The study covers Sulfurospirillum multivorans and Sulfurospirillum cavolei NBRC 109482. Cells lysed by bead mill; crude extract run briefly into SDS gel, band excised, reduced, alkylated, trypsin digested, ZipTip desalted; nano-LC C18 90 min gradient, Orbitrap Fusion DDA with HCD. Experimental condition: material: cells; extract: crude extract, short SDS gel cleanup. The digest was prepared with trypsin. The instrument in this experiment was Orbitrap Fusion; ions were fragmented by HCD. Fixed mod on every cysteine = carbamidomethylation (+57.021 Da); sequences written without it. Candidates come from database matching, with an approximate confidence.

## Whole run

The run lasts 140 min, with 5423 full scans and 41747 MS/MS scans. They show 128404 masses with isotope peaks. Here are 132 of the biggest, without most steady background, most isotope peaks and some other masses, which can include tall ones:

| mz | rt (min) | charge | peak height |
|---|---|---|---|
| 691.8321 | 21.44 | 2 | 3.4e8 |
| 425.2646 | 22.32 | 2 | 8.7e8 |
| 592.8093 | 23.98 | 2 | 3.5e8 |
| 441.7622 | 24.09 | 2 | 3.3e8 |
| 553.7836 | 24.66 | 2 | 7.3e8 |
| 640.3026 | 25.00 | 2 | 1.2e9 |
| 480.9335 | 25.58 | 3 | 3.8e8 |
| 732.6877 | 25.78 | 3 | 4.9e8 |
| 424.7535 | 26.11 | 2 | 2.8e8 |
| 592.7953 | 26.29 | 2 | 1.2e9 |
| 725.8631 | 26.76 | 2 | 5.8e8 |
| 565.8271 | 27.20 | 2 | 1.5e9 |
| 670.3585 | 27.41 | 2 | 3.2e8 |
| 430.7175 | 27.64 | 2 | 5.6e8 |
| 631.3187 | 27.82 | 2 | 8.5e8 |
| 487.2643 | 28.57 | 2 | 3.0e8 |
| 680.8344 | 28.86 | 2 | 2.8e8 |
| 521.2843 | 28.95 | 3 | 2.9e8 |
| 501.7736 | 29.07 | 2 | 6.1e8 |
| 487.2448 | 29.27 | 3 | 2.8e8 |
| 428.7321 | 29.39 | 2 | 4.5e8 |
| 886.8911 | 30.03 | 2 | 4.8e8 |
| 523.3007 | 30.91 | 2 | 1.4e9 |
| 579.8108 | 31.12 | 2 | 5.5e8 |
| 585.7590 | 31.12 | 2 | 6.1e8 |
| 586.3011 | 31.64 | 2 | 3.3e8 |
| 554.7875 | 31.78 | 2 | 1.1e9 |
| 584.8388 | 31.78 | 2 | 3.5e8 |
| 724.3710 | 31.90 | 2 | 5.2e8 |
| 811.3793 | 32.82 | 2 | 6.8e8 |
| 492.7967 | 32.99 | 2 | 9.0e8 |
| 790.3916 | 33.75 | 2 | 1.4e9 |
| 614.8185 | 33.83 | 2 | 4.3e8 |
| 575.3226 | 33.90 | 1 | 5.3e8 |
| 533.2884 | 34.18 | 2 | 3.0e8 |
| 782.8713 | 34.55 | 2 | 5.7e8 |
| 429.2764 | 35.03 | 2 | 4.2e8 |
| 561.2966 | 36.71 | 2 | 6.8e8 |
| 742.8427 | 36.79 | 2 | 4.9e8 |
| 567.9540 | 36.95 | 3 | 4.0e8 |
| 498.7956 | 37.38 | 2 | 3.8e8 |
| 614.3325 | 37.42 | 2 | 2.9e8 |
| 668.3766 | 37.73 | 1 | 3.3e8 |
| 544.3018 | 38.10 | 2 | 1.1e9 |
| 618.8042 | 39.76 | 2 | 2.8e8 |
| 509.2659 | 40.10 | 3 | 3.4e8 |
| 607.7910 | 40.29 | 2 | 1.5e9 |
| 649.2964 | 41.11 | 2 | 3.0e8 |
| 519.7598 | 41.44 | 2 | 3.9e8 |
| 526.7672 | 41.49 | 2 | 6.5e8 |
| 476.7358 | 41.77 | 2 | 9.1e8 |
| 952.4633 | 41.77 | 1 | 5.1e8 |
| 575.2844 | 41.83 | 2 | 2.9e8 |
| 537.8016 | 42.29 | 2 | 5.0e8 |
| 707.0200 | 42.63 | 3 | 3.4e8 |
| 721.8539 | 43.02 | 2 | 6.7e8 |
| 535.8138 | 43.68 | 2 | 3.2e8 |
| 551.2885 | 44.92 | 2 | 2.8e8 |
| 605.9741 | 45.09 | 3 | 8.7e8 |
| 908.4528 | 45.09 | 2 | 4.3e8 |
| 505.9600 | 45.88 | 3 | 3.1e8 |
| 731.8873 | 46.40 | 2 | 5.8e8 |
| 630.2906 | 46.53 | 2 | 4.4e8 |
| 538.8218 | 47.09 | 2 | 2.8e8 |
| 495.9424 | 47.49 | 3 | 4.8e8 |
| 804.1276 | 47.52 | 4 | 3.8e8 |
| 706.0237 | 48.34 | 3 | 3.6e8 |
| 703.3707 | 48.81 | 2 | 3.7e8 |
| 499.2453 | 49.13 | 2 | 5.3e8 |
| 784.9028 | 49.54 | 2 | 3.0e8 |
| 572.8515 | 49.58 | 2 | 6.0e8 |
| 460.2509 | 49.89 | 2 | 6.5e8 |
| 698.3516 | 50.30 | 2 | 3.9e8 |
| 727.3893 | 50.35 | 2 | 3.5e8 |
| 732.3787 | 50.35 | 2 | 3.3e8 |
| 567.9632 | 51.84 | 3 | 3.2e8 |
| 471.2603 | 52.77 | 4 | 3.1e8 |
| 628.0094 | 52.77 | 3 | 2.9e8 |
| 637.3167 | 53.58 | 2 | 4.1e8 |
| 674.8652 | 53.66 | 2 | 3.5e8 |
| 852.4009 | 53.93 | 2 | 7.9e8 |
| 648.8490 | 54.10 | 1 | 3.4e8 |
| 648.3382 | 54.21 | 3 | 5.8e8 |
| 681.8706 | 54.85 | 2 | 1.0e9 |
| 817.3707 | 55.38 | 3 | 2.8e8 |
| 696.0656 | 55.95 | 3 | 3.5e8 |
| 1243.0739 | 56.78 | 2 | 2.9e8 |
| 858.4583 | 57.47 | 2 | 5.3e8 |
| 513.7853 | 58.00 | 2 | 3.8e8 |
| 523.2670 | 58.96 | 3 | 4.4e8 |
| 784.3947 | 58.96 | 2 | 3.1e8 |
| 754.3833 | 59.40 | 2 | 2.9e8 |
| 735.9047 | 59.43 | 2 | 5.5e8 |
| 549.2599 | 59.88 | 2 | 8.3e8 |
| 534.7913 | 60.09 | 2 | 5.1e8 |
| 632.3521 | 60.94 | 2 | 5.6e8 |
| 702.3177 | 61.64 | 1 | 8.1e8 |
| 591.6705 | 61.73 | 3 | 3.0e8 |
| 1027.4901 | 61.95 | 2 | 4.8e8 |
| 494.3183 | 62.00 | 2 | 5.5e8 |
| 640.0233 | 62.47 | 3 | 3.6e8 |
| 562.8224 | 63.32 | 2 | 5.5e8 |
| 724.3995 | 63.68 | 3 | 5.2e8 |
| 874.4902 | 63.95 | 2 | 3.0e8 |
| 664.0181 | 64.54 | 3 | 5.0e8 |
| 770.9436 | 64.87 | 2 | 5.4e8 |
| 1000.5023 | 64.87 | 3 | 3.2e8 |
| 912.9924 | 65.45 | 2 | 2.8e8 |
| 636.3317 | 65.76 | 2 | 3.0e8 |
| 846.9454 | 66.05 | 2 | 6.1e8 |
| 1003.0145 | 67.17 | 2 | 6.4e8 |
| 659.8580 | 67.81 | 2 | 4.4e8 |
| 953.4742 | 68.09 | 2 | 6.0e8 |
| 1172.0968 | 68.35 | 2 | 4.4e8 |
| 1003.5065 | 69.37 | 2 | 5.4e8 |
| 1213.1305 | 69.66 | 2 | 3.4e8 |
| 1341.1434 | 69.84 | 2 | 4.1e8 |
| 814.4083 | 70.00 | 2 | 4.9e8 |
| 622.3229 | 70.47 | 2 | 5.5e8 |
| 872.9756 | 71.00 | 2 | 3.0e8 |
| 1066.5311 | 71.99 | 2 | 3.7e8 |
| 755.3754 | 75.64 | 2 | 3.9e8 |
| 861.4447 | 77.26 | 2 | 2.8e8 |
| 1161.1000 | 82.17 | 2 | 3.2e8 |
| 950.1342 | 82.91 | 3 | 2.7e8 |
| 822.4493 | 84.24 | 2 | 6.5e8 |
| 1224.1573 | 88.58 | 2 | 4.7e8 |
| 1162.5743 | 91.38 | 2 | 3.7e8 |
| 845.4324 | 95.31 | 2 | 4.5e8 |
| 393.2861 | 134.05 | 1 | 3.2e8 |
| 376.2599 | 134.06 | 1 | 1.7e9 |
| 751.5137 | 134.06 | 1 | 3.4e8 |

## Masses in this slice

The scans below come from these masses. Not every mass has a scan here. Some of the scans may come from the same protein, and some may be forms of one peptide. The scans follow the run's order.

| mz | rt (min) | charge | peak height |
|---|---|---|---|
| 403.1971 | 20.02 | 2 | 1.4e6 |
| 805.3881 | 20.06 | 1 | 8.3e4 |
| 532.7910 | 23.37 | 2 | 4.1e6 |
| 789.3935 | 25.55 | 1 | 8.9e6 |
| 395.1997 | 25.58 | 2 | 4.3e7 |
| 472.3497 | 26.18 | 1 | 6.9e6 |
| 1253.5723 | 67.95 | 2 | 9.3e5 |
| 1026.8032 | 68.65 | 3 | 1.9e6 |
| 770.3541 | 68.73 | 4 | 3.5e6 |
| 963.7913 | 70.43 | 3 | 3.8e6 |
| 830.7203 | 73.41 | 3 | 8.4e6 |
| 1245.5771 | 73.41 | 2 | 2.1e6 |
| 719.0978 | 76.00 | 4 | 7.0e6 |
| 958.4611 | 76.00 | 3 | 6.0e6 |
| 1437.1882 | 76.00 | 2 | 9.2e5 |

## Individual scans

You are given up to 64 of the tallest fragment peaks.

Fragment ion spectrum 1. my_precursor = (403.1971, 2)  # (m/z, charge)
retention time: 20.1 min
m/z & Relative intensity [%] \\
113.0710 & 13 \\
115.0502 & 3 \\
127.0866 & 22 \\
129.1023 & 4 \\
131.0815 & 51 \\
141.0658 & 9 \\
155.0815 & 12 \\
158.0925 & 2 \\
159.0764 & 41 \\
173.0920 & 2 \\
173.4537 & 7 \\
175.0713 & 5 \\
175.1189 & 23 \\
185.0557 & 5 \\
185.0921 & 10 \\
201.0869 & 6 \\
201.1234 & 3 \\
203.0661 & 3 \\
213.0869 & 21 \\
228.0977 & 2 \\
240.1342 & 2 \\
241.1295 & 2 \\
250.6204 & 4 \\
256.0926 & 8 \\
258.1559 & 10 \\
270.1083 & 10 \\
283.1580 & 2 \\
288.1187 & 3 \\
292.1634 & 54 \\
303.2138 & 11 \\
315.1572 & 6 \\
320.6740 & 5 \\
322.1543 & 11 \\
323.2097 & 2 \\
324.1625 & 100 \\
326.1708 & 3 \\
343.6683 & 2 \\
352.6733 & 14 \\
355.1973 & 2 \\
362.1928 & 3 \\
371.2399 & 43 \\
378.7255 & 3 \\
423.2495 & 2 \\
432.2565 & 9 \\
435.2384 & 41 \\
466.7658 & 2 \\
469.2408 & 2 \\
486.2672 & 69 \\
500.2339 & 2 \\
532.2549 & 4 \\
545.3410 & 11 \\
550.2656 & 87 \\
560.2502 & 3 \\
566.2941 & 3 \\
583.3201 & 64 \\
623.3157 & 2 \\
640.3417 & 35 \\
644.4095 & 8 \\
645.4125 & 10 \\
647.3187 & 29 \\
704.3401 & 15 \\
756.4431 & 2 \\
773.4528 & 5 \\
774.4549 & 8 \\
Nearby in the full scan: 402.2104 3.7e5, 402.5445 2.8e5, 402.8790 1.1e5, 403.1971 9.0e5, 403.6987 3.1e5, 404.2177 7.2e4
Peptide matches: {"TGPDLM(ox)R": "firm, 99%"}
Protein: Cbb3-type cytochrome c oxidase subunit CcoO (ccoO, A0AA86AN52)
Peak identities:
- y1, 175.1189
- y2, 322.1543
- y3, 435.2384
- y4, 550.2656
- y5, 647.3187
- y5^2, 324.1625
- y6, 704.3401
- y6^2, 352.6733
- b2, 159.0764
- y1-NH3, 158.0925
- y2-CH4SO, 258.1559
- y3-CH4SO, 371.2399
- y4-CH4SO, 486.2672
- y4-H2O, 532.2549
- y5-CH4SO, 583.3201
- y5-CH4SO^2, 292.1634
- y5-H2O^2, 315.1572
- y6-CH4SO, 640.3417
- y6-CH4SO^2, 320.6740
- y6-H2O^2, 343.6683
- b2-H2O, 141.0658
- a2, 131.0815
- int GP-CO, 127.0866
- int GP, 155.0815
- int PD-CO, 185.0921
- int PD, 213.0869
- int GPD, 270.1083
- int PDL, 326.1708
Looks chimeric with: GTDSAEVIEKR/3 at m/z 402.21, with y2 303.2138, y3 432.2565, y4 545.3410, y5 644.4095, y6 773.4528

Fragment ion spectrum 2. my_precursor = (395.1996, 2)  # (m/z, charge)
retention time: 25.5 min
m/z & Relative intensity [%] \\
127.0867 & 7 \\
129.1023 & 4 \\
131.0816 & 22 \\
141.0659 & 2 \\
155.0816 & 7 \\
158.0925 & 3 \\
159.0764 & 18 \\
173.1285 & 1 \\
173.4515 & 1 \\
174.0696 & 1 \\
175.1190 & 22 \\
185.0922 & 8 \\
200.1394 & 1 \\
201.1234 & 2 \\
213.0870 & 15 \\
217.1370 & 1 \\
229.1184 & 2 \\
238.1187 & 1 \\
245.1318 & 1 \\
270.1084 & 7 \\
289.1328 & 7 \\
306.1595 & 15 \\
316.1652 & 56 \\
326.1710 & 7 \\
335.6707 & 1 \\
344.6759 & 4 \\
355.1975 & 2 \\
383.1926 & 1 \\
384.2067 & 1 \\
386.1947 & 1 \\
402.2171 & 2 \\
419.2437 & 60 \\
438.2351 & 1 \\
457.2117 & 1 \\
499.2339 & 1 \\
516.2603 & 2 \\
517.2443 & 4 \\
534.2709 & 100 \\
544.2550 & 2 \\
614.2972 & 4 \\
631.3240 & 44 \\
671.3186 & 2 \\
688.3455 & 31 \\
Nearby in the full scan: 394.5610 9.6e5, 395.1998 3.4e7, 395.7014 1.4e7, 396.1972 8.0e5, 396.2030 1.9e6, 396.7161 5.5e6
Relative to scan 1, this peptide measures about 16.00 Da lighter. The peaks in common include that scan's b2 and y1. Moved by the same mass, divided by the ion's charge: that scan's y2 to 306.1595, y3 to 419.2437, y4 to 534.2709, y5 to 631.3240, y5^2 to 316.1652.
Peptide matches: {"TGPDLMR": "firm, 99%"}
Protein: Cbb3-type cytochrome c oxidase subunit CcoO (ccoO, A0AA86AN52)
Peak identities:
- y1, 175.1190
- y2, 306.1595
- y3, 419.2437
- y4, 534.2709
- y5, 631.3240
- y5^2, 316.1652
- y6, 688.3455
- y6^2, 344.6759
- b2, 159.0764
- y1-NH3, 158.0925
- y2-NH3, 289.1328
- y3-NH3, 402.2171
- y4-H2O, 516.2603
- y4-NH3, 517.2443
- y5-NH3, 614.2972
- y6-NH3, 671.3186
- y6-H2O^2, 335.6707
- b2-H2O, 141.0659
- b3-H2O, 238.1187
- a2, 131.0816
- precursor-H2O^2, 386.1947
- int GP-CO, 127.0867
- int GP, 155.0816
- int PD-CO, 185.0922
- int DL-CO, 201.1234
- int PD, 213.0870
- int LM-CO, 217.1370
- int DL, 229.1184
- int LM, 245.1318
- int GPD, 270.1084
- int PDL, 326.1710
- int GPDL, 383.1926
- int PDLM, 457.2117

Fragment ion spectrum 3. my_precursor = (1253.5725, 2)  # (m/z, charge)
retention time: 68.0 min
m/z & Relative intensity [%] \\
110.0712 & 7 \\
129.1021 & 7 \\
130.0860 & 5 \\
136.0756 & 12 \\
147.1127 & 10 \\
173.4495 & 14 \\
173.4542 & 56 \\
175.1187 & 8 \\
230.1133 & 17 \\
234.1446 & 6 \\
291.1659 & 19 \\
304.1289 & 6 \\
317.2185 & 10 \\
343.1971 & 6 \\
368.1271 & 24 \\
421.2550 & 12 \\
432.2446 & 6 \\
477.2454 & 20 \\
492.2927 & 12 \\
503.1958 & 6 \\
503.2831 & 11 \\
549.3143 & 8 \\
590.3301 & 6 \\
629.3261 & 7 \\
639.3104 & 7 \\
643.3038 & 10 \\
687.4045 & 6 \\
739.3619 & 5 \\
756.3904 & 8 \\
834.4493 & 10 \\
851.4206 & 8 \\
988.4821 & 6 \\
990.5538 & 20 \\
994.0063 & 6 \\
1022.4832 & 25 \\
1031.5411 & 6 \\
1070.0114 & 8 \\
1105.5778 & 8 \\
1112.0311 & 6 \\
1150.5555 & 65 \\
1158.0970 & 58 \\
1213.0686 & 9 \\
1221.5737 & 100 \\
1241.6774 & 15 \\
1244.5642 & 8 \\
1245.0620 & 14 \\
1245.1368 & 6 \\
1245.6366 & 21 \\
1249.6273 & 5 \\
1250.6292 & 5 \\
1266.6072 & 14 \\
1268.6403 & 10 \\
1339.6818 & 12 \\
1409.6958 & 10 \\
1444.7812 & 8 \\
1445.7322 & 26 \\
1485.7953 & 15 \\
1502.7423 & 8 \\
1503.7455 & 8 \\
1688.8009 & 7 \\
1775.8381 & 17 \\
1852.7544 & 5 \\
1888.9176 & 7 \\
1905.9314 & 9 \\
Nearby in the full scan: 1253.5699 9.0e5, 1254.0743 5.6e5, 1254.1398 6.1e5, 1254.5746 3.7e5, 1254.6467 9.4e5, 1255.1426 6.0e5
Peptide matches: {"YGM(ox)YSLSGEYAYDRPFLWGSK": "firm, 99%"}
Protein: Cbb3-type cytochrome c oxidase subunit CcoO (ccoO, A0AA86AN52)
Peak identities:
- y1, 147.1127
- y2, 234.1446
- y3, 291.1659
- y4, 477.2454
- y5, 590.3301
- y7, 834.4493
- y8, 990.5538
- y9, 1105.5778
- y10, 1268.6403
- y11, 1339.6818
- y12, 1502.7423
- y14, 1688.8009
- y15, 1775.8381
- y16, 1888.9176
- y17^2, 988.4821
- y18^2, 1070.0114
- b3, 368.1271
- y1-H2O, 129.1021
- y1-NH3, 130.0860
- y10-H2O, 1250.6292
- b3-CH4SO, 304.1289
- precursor-CH4SO^2, 1221.5737
- precursor-H2O^2, 1244.5642
- precursor-NH3^2, 1245.0620
- imm Y, 136.0756
- y12+i, 1503.7455
Looks chimeric with: AIVHAGMGNGNPFPLTQDALADAVK/2 at m/z 1254.14, with y3 317.2185, b4 421.2550, y4 432.2446, b5 492.2927, y5 503.2831, b6 549.3143, y7 687.4045, b9 851.4206, b11 1022.4832, y10 1031.5411, y12 1241.6774, b13 1266.6072, y14 1485.7953

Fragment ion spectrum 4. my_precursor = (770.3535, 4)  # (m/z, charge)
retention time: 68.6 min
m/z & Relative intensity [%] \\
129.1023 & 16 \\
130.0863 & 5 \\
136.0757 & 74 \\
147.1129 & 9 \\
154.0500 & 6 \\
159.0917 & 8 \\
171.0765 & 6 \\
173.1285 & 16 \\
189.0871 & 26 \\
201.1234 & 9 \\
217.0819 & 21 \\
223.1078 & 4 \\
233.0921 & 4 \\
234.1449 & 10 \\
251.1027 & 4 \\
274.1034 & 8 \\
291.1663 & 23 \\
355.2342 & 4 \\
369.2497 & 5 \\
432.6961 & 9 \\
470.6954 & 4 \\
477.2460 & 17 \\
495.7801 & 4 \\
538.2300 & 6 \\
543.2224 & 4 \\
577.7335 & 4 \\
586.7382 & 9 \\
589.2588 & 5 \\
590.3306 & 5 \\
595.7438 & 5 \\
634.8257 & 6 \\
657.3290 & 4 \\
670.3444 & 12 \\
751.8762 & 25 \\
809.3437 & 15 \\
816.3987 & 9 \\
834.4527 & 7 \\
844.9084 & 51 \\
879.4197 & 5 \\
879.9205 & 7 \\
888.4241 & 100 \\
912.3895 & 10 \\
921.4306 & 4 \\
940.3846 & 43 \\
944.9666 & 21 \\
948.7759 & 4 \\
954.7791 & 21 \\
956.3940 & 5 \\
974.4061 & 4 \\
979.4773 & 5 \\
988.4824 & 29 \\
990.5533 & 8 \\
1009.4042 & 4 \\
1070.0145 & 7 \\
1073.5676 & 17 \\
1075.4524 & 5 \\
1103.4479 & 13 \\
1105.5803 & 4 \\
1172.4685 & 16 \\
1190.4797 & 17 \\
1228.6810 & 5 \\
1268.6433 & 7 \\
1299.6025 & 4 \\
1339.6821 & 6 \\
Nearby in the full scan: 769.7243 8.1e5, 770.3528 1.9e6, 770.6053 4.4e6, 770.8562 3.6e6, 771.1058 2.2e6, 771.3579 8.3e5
Compared with scan 3, this peptide measures about 572.25 Da heavier. The peaks in common include that scan's y5, y7, y8, y9, y10, y11, y17^2 and y18^2. Shifted by that mass: that scan's b3 to 940.3846 (b8 here).
Peptide matches: {"SETDRYGMYSLSGEYAYDRPFLWGSK": "firm, 99%"}
Protein: Cbb3-type cytochrome c oxidase subunit CcoO (ccoO, A0AA86AN52)
Peak identities:
- y1, 147.1129
- y2, 234.1449
- y3, 291.1663
- y4, 477.2460
- y5, 590.3306
- y7, 834.4527
- y8, 990.5533
- y8^2, 495.7801
- y9, 1105.5803
- y10, 1268.6433
- y10^2, 634.8257
- y11, 1339.6821
- y11^2, 670.3444
- y12^2, 751.8762
- y13^2, 816.3987
- y14^2, 844.9084
- y15^2, 888.4241
- y16^2, 944.9666
- y17^2, 988.4824
- y18^2, 1070.0145
- y24^3, 954.7791
- b2, 217.0819
- b5, 589.2588
- b7, 809.3437
- b8, 940.3846
- b8^2, 470.6954
- b9, 1103.4479
- b10, 1190.4797
- b10^2, 595.7438
- y1-H2O, 129.1023
- y1-NH3, 130.0863
- y15-H2O^2, 879.4197
- y17-H2O^2, 979.4773
- b9-H2O^2, 543.2224
- b10-H2O, 1172.4685
- b10-H2O^2, 586.7382
- a2, 189.0871
- a8, 912.3895
- a9, 1075.4524
- int SL-CO, 173.1285
- int SL, 201.1234
- int YS-CO, 223.1078
- int YS-H2O, 233.0921
- int YS, 251.1027
- int SGE, 274.1034
- imm Y, 136.0757
- imm W, 159.0917
- y15-H2O^2+i, 879.9205

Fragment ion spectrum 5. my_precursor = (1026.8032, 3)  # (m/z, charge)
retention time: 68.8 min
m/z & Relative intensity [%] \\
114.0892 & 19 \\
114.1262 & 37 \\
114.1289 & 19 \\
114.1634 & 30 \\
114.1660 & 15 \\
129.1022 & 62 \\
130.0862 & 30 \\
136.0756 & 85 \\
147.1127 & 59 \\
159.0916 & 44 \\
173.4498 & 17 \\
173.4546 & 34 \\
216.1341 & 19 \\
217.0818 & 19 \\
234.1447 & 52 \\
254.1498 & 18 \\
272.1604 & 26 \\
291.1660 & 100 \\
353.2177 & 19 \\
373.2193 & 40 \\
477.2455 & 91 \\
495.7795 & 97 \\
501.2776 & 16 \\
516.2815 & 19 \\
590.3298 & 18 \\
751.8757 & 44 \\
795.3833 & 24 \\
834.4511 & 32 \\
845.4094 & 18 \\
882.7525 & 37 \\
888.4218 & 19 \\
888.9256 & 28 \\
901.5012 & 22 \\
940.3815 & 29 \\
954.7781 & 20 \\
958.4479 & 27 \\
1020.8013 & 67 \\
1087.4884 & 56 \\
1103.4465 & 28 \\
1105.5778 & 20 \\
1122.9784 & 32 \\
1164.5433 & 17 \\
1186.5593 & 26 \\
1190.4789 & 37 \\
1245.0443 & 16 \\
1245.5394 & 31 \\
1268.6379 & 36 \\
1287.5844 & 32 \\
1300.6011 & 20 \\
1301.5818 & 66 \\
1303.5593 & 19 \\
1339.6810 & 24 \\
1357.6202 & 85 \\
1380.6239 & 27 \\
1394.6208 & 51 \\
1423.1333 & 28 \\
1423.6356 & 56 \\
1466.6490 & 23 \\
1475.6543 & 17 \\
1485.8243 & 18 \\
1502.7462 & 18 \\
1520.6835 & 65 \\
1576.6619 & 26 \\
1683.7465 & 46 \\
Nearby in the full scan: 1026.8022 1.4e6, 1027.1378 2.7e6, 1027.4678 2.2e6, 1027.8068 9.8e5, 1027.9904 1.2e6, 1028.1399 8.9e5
Same neutral mass as scan 4, in a different charge state and at about the same time. Recurring here: scan 4's y7, y8^2, y9, y10, y11, y12^2, y15^2 and y24^3.
Peptide matches: {"SETDRYGMYSLSGEYAYDRPFLWGSK": "firm, 99%"}
Protein: Cbb3-type cytochrome c oxidase subunit CcoO (ccoO, A0AA86AN52)
Peak identities:
- y1, 147.1127
- y2, 234.1447
- y3, 291.1660
- y4, 477.2455
- y5, 590.3298
- y7, 834.4511
- y8^2, 495.7795
- y9, 1105.5778
- y10, 1268.6379
- y11, 1339.6810
- y12, 1502.7462
- y12^2, 751.8757
- y15^2, 888.4218
- y24^3, 954.7781
- b2, 217.0818
- b8, 940.3815
- b9, 1103.4465
- b10, 1190.4789
- b11, 1303.5593
- b14, 1576.6619
- b19^2, 1122.9784
- b21^2, 1245.0443
- b22^2, 1301.5818
- b23^2, 1394.6208
- b24^2, 1423.1333
- b25^2, 1466.6490
- y1-H2O, 129.1022
- y1-NH3, 130.0862
- y2-H2O, 216.1341
- precursor-H2O^3, 1020.8013
- imm Y, 136.0756
- imm W, 159.0916
- y15^2+i, 888.9256
- b21^2+i, 1245.5394
- b24^2+i, 1423.6356
Looks chimeric with: IGTVYYGNVEYYMQPTR/2 at m/z 1027.49, with b3 272.1604, y3 373.2193, y4 501.2776, y6 795.3833, y7 958.4479, y8 1087.4884, y9 1186.5593, y10 1300.6011, y11 1357.6202, y12 1520.6835, y13 1683.7465

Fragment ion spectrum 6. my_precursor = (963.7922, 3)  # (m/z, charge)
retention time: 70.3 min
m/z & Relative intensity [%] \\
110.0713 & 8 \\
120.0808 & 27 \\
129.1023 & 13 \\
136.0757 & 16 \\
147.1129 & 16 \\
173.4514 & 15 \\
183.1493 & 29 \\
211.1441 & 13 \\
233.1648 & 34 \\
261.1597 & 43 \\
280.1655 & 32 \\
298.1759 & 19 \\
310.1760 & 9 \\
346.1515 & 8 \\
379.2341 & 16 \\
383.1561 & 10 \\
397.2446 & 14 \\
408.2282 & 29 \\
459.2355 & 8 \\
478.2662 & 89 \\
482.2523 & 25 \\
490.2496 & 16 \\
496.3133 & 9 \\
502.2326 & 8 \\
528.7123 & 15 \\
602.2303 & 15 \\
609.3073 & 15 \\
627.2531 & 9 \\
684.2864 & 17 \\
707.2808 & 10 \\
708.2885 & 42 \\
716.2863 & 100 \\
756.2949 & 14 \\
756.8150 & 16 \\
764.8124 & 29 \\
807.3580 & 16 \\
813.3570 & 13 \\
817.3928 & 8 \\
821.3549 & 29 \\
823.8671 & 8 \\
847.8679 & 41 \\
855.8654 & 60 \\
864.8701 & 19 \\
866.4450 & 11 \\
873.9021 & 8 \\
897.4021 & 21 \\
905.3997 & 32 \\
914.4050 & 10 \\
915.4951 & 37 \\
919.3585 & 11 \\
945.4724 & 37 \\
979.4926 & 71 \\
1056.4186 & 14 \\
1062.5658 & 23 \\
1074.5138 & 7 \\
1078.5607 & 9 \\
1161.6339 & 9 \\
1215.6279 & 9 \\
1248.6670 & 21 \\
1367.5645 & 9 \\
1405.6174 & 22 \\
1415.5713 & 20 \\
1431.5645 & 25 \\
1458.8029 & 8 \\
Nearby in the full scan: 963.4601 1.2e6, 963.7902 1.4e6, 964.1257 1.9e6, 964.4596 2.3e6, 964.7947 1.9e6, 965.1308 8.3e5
Peptide matches: {"TSDWHEYHM(ox)LDPISVVPGSIMPAYK": "firm, 99%"}
Protein: Cbb3-type cytochrome c oxidase subunit CcoO (ccoO, A0AA86AN52)
Peak identities:
- y1, 147.1129
- y2, 310.1760
- y4, 478.2662
- y5, 609.3073
- y8, 866.4450
- y9^2, 482.2523
- y10, 1062.5658
- y11, 1161.6339
- y12, 1248.6670
- y14, 1458.8029
- b5, 627.2531
- b6, 756.2949
- b7, 919.3585
- b8, 1056.4186
- b8^2, 528.7123
- b9^2, 602.2303
- b11, 1431.5645
- b11^2, 716.2863
- b12^2, 764.8124
- b13^2, 821.3549
- b14^2, 864.8701
- b15^2, 914.4050
- y1-H2O, 129.1023
- b11-CH4SO, 1367.5645
- b11-H2O^2, 707.2808
- b14-H2O^2, 855.8654
- b15-H2O^2, 905.3997
- int PI-CO, 183.1493
- int PI, 211.1441
- int PIS-H2O, 280.1655
- int PIS, 298.1759
- int PISV, 397.2446
- int PISVV, 496.3133
- imm H, 110.0713
- imm Y, 136.0757

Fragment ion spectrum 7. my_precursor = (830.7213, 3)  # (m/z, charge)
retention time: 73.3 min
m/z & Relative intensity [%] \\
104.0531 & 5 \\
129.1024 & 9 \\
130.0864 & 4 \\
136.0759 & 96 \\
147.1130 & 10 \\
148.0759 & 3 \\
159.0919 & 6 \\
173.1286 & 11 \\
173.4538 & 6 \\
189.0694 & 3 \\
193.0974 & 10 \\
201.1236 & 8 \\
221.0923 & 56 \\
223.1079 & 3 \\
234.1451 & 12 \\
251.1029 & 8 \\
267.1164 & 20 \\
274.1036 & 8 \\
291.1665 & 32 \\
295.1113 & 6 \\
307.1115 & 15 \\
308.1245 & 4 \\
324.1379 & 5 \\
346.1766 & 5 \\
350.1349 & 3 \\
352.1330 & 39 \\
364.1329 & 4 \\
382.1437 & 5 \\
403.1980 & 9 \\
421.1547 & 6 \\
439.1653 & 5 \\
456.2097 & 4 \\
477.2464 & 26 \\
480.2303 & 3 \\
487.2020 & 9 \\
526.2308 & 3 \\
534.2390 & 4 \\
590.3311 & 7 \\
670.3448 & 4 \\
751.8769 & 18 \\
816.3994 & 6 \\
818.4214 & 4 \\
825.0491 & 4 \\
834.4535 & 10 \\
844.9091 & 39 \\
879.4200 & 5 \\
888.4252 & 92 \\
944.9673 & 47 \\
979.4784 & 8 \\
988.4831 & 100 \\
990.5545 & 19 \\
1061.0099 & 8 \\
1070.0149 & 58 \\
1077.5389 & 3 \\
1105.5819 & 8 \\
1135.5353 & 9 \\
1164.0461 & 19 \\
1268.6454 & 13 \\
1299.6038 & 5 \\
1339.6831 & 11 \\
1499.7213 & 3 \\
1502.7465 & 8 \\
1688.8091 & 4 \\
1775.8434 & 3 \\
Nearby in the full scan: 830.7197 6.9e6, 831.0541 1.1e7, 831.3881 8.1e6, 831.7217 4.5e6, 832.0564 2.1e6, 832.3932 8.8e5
Against scan 3, this peptide measures about 15.99 Da lighter. The peaks in common include scan 3's y9, y10, y11, y12, y14, y15, y17^2 and y18^2. Shifted by that mass: scan 3's b3 to 352.1330.
Peptide matches: {"YGMYSLSGEYAYDRPFLWGSK": "firm, 99%"}
Protein: Cbb3-type cytochrome c oxidase subunit CcoO (ccoO, A0AA86AN52)
Peak identities:
- y1, 147.1130
- y2, 234.1451
- y3, 291.1665
- y4, 477.2464
- y5, 590.3311
- y7, 834.4535
- y8, 990.5545
- y9, 1105.5819
- y10, 1268.6454
- y11, 1339.6831
- y11^2, 670.3448
- y12, 1502.7465
- y12^2, 751.8769
- y13^2, 816.3994
- y14, 1688.8091
- y14^2, 844.9091
- y15, 1775.8434
- y15^2, 888.4252
- y16^2, 944.9673
- y17^2, 988.4831
- y18^2, 1070.0149
- y19^2, 1135.5353
- y20^2, 1164.0461
- b2, 221.0923
- b3, 352.1330
- y1-H2O, 129.1024
- y1-NH3, 130.0864
- y15-H2O^2, 879.4200
- y17-H2O^2, 979.4784
- y18-H2O^2, 1061.0099
- a2, 193.0974
- a3, 324.1379
- precursor-NH3^3, 825.0491
- int SL-CO, 173.1286
- int GM, 189.0694
- int SL, 201.1236
- int YS-CO, 223.1079
- int YS, 251.1029
- int MY-CO, 267.1164
- int SGE, 274.1036
- int MY, 295.1113
- int GEY, 350.1349
- int MYS-H2O, 364.1329
- int MYS, 382.1437
- int GMYS, 439.1653
- imm M, 104.0531
- imm Y, 136.0759
- imm W, 159.0919

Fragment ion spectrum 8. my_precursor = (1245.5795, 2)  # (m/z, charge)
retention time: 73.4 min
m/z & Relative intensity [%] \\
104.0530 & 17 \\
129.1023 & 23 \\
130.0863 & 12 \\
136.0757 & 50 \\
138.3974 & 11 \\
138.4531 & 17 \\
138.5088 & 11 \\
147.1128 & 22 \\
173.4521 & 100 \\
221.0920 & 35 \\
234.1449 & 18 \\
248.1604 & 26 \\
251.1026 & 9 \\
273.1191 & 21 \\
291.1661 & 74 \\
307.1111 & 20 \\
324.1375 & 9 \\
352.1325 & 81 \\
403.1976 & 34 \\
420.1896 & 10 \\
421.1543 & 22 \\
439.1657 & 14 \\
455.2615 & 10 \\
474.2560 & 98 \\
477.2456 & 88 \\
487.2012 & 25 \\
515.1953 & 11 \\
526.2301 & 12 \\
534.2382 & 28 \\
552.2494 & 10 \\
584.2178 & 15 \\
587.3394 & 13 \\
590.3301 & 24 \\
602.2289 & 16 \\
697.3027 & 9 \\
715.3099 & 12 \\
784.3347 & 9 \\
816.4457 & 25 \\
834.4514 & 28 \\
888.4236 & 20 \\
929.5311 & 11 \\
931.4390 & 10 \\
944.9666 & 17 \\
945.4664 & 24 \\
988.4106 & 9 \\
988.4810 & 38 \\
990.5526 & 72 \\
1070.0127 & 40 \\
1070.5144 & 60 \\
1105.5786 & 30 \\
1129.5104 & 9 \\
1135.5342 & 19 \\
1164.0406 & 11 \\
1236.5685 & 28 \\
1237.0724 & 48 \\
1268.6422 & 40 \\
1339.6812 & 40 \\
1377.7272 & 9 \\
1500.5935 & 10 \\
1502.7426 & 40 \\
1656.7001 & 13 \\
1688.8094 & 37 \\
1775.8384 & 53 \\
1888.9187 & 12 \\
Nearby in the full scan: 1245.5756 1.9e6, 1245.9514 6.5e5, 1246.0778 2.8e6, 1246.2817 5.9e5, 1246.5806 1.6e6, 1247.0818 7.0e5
The same neutral mass as scan 7, in a different charge state and at about the same time. Shared peaks include that scan's y14, y15, y15^2, y16^2, y17^2, y18^2, y19^2 and y20^2.
Peptide matches: {"YGMYSLSGEYAYDRPFLWGSK": "firm, 99%"}
Protein: Cbb3-type cytochrome c oxidase subunit CcoO (ccoO, A0AA86AN52)
Peak identities:
- y1, 147.1128
- y2, 234.1449
- y3, 291.1661
- y4, 477.2456
- y5, 590.3301
- y7, 834.4514
- y8, 990.5526
- y9, 1105.5786
- y10, 1268.6422
- y11, 1339.6812
- y12, 1502.7426
- y14, 1688.8094
- y15, 1775.8384
- y15^2, 888.4236
- y16, 1888.9187
- y16^2, 944.9666
- y17^2, 988.4810
- y18^2, 1070.0127
- y19^2, 1135.5342
- y20^2, 1164.0406
- b2, 221.0920
- b3, 352.1325
- b4, 515.1953
- b5, 602.2289
- b6, 715.3099
- b9, 988.4106
- b13, 1500.5935
- b14, 1656.7001
- y1-H2O, 129.1023
- y1-NH3, 130.0863
- y7-H2O, 816.4457
- b5-H2O, 584.2178
- b6-H2O, 697.3027
- b7-H2O, 784.3347
- a3, 324.1375
- a4, 487.2012
- precursor-H2O^2, 1236.5685
- precursor-NH3^2, 1237.0724
- int YS, 251.1026
- int GMYS, 439.1657
- imm M, 104.0530
- imm Y, 136.0757
- y16^2+i, 945.4664
- y18^2+i, 1070.5144

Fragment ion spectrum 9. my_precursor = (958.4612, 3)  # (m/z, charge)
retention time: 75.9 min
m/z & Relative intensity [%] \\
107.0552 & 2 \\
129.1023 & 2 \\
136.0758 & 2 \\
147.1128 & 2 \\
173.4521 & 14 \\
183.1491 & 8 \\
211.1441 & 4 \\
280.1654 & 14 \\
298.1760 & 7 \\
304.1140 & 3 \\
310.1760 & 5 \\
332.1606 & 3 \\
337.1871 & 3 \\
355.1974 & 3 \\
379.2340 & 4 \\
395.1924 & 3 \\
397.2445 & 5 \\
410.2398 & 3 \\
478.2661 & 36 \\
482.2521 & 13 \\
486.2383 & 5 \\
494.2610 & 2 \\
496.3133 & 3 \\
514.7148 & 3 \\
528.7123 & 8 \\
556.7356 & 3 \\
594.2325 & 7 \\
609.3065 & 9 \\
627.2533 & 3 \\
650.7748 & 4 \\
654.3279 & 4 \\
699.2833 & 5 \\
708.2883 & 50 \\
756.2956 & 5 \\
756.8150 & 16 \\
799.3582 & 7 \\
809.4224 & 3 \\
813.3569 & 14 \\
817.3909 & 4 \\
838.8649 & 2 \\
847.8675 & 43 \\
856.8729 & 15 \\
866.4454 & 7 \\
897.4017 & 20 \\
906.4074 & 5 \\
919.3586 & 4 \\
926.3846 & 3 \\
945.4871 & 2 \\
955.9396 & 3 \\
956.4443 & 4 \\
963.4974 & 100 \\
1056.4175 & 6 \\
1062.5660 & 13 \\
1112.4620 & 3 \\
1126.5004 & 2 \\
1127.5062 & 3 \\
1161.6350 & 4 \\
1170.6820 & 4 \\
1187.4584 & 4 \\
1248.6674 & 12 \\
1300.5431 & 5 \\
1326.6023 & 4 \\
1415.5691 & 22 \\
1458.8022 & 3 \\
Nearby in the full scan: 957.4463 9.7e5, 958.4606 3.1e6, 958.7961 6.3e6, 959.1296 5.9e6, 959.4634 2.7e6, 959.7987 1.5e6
Relative to scan 6, this peptide measures about 15.99 Da lighter. Shared peaks include that scan's y4, y5, y8, y9^2, y10, y11, y12 and y14. Shifted by that mass, divided by the ion's charge: scan 6's b9^2 to 594.2325, b11 to 1415.5691, b11^2 to 708.2883, b12^2 to 756.8150, b13^2 to 813.3569.
Peptide matches: {"TSDWHEYHMLDPISVVPGSIMPAYK": "firm, 99%"}
Protein: Cbb3-type cytochrome c oxidase subunit CcoO (ccoO, A0AA86AN52)
Peak identities:
- y1, 147.1128
- y2, 310.1760
- y4, 478.2661
- y5, 609.3065
- y7, 809.4224
- y8, 866.4454
- y9, 963.4974
- y9^2, 482.2521
- y10, 1062.5660
- y11, 1161.6350
- y12, 1248.6674
- y14, 1458.8022
- b3, 304.1140
- b5, 627.2533
- b6, 756.2956
- b7, 919.3586
- b8, 1056.4175
- b8^2, 528.7123
- b9, 1187.4584
- b9^2, 594.2325
- b10, 1300.5431
- b10^2, 650.7748
- b11, 1415.5691
- b11^2, 708.2883
- b12^2, 756.8150
- b13^2, 813.3569
- b14^2, 856.8729
- b15^2, 906.4074
- b16^2, 955.9396
- y1-H2O, 129.1023
- y9-H2O, 945.4871
- b11-H2O^2, 699.2833
- b14-H2O^2, 847.8675
- b15-H2O^2, 897.4017
- int PI-CO, 183.1491
- int PI, 211.1441
- int PIS-H2O, 280.1654
- int PIS, 298.1760
- int PAY, 332.1606
- int PGSI, 355.1974
- int PISV, 397.2445
- int PGSIM, 486.2383
- int PISVV, 496.3133
- imm Y, 136.0758
- b16^2+i, 956.4443

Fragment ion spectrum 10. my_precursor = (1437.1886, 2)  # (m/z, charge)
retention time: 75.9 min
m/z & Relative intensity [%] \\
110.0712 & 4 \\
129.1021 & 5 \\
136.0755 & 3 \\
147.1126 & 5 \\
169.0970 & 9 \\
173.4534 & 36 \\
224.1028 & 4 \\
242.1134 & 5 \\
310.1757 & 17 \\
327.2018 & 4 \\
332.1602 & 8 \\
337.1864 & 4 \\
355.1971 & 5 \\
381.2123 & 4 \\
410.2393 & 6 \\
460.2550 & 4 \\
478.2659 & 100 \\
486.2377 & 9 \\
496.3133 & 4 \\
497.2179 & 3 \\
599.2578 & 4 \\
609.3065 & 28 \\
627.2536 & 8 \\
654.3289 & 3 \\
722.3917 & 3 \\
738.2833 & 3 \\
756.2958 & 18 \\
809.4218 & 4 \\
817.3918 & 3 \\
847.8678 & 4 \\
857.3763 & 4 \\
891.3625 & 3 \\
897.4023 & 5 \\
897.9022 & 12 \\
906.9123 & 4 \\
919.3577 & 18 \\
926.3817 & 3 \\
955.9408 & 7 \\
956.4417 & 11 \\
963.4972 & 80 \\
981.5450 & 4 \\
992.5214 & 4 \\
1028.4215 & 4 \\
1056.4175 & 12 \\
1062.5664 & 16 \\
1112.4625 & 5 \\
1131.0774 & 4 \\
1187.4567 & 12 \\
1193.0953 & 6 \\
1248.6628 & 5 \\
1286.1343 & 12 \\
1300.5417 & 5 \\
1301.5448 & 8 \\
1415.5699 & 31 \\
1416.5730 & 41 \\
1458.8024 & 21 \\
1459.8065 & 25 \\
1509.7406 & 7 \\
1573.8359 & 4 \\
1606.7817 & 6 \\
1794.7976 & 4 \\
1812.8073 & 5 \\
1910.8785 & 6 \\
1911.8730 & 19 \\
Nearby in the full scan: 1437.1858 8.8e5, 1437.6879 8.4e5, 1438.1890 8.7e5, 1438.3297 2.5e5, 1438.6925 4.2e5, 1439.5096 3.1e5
The same neutral mass as scan 9, in a different charge state and at about the same time. Recurring here: scan 9's y2, y4, y5, y7, y9, y10, y12 and y14.
Peptide matches: {"TSDWHEYHMLDPISVVPGSIMPAYK": "firm, 99%"}
Protein: Cbb3-type cytochrome c oxidase subunit CcoO (ccoO, A0AA86AN52)
Peak identities:
- y1, 147.1126
- y2, 310.1757
- y3, 381.2123
- y4, 478.2659
- y5, 609.3065
- y6, 722.3917
- y7, 809.4218
- y9, 963.4972
- y10, 1062.5664
- y12, 1248.6628
- y14, 1458.8024
- y15, 1573.8359
- b5, 627.2536
- b6, 756.2958
- b7, 919.3577
- b8, 1056.4175
- b9, 1187.4567
- b10, 1300.5417
- b11, 1415.5699
- b16, 1910.8785
- b16^2, 955.9408
- y1-H2O, 129.1021
- y4-H2O, 460.2550
- b6-H2O, 738.2833
- b14-H2O^2, 847.8678
- b15-H2O^2, 897.4023
- a5, 599.2578
- a7, 891.3625
- a8, 1028.4215
- int PA, 169.0970
- int PGS-H2O, 224.1028
- int PGS, 242.1134
- int PAY, 332.1602
- int PGSI, 355.1971
- int PGSIM, 486.2377
- int PISVV, 496.3133
- int HMLD, 497.2179
- imm H, 110.0712
- imm Y, 136.0755
- b15-H2O^2+i, 897.9022
- b16^2+i, 956.4417
- b11+i, 1416.5730
- y14+i, 1459.8065

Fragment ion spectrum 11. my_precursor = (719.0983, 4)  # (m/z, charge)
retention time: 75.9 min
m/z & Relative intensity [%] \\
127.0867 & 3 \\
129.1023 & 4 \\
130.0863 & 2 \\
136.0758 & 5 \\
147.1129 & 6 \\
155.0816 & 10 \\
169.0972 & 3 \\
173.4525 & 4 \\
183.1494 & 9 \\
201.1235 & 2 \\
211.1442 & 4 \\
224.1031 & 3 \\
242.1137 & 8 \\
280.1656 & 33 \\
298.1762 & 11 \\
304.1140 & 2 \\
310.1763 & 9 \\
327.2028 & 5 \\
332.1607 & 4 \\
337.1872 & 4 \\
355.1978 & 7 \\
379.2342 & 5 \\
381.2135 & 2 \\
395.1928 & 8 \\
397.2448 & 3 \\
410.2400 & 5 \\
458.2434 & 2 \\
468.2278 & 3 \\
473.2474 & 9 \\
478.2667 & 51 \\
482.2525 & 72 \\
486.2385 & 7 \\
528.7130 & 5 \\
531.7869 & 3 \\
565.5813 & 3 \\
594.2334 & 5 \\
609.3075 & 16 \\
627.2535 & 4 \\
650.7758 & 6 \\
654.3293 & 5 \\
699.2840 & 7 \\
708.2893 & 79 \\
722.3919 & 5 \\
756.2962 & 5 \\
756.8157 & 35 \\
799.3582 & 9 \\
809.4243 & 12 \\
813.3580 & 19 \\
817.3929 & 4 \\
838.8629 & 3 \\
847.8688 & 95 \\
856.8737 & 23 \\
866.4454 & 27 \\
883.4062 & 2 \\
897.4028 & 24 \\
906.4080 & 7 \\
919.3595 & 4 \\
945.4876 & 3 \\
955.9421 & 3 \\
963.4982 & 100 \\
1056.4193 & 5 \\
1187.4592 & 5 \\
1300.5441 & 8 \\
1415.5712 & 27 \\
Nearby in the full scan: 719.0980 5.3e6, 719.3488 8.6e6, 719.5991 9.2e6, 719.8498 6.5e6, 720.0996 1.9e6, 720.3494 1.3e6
The same neutral mass as scan 10, in a different charge state and at about the same time. Recurring here: scan 10's y1, y2, y3, y4, y5, y6, y7 and y9.
Peptide matches: {"TSDWHEYHMLDPISVVPGSIMPAYK": "firm, 99%"}
Protein: Cbb3-type cytochrome c oxidase subunit CcoO (ccoO, A0AA86AN52)
Peak identities:
- y1, 147.1129
- y2, 310.1763
- y3, 381.2135
- y4, 478.2667
- y5, 609.3075
- y6, 722.3919
- y7, 809.4243
- y8, 866.4454
- y9, 963.4982
- y9^2, 482.2525
- y10^2, 531.7869
- b3, 304.1140
- b5, 627.2535
- b6, 756.2962
- b7, 919.3595
- b8, 1056.4193
- b8^2, 528.7130
- b9, 1187.4592
- b9^2, 594.2334
- b10, 1300.5441
- b10^2, 650.7758
- b11, 1415.5712
- b11^2, 708.2893
- b12^2, 756.8157
- b13^2, 813.3580
- b14^2, 856.8737
- b15^2, 906.4080
- b16^2, 955.9421
- y1-H2O, 129.1023
- y1-NH3, 130.0863
- y9-H2O, 945.4876
- y9-H2O^2, 473.2474
- b11-H2O^2, 699.2840
- b14-H2O^2, 847.8688
- b15-H2O^2, 897.4028
- int PG-CO, 127.0867
- int PG, 155.0816
- int PA, 169.0972
- int PI-CO, 183.1494
- int IS, 201.1235
- int PI, 211.1442
- int PGS-H2O, 224.1031
- int PGS, 242.1137
- int PIS-H2O, 280.1656
- int PIS, 298.1762
- int PAY, 332.1607
- int PGSI, 355.1978
- int PISV, 397.2448
- int PGSIM, 486.2385
- imm Y, 136.0758

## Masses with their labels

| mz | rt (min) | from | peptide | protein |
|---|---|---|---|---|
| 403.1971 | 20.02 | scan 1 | TGPDLM(ox)R | ccoO |
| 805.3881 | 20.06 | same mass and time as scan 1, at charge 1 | TGPDLM(ox)R | ccoO |
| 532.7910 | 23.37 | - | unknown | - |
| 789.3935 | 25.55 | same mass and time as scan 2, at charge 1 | TGPDLMR | ccoO |
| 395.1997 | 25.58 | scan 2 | TGPDLMR | ccoO |
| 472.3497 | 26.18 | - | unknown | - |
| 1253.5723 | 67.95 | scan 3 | YGM(ox)YSLSGEYAYDRPFLWGSK | ccoO |
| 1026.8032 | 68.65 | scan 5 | SETDRYGMYSLSGEYAYDRPFLWGSK | ccoO |
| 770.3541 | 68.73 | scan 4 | SETDRYGMYSLSGEYAYDRPFLWGSK | ccoO |
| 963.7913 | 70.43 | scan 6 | TSDWHEYHM(ox)LDPISVVPGSIMPAYK | ccoO |
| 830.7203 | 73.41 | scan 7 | YGMYSLSGEYAYDRPFLWGSK | ccoO |
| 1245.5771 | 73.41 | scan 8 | YGMYSLSGEYAYDRPFLWGSK | ccoO |
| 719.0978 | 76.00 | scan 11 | TSDWHEYHMLDPISVVPGSIMPAYK | ccoO |
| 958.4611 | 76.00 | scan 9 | TSDWHEYHMLDPISVVPGSIMPAYK | ccoO |
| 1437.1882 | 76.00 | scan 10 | TSDWHEYHMLDPISVVPGSIMPAYK | ccoO |

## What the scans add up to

- Scans 1, 2, 3, 4, 5, 6, 7, 8, 9, 10 and 11: 4 peptides of Cbb3-type cytochrome c oxidase subunit CcoO (ccoO, A0AA86AN52). These scans cover residues 74-99, 101-107 and 113-137 of its 221 residues.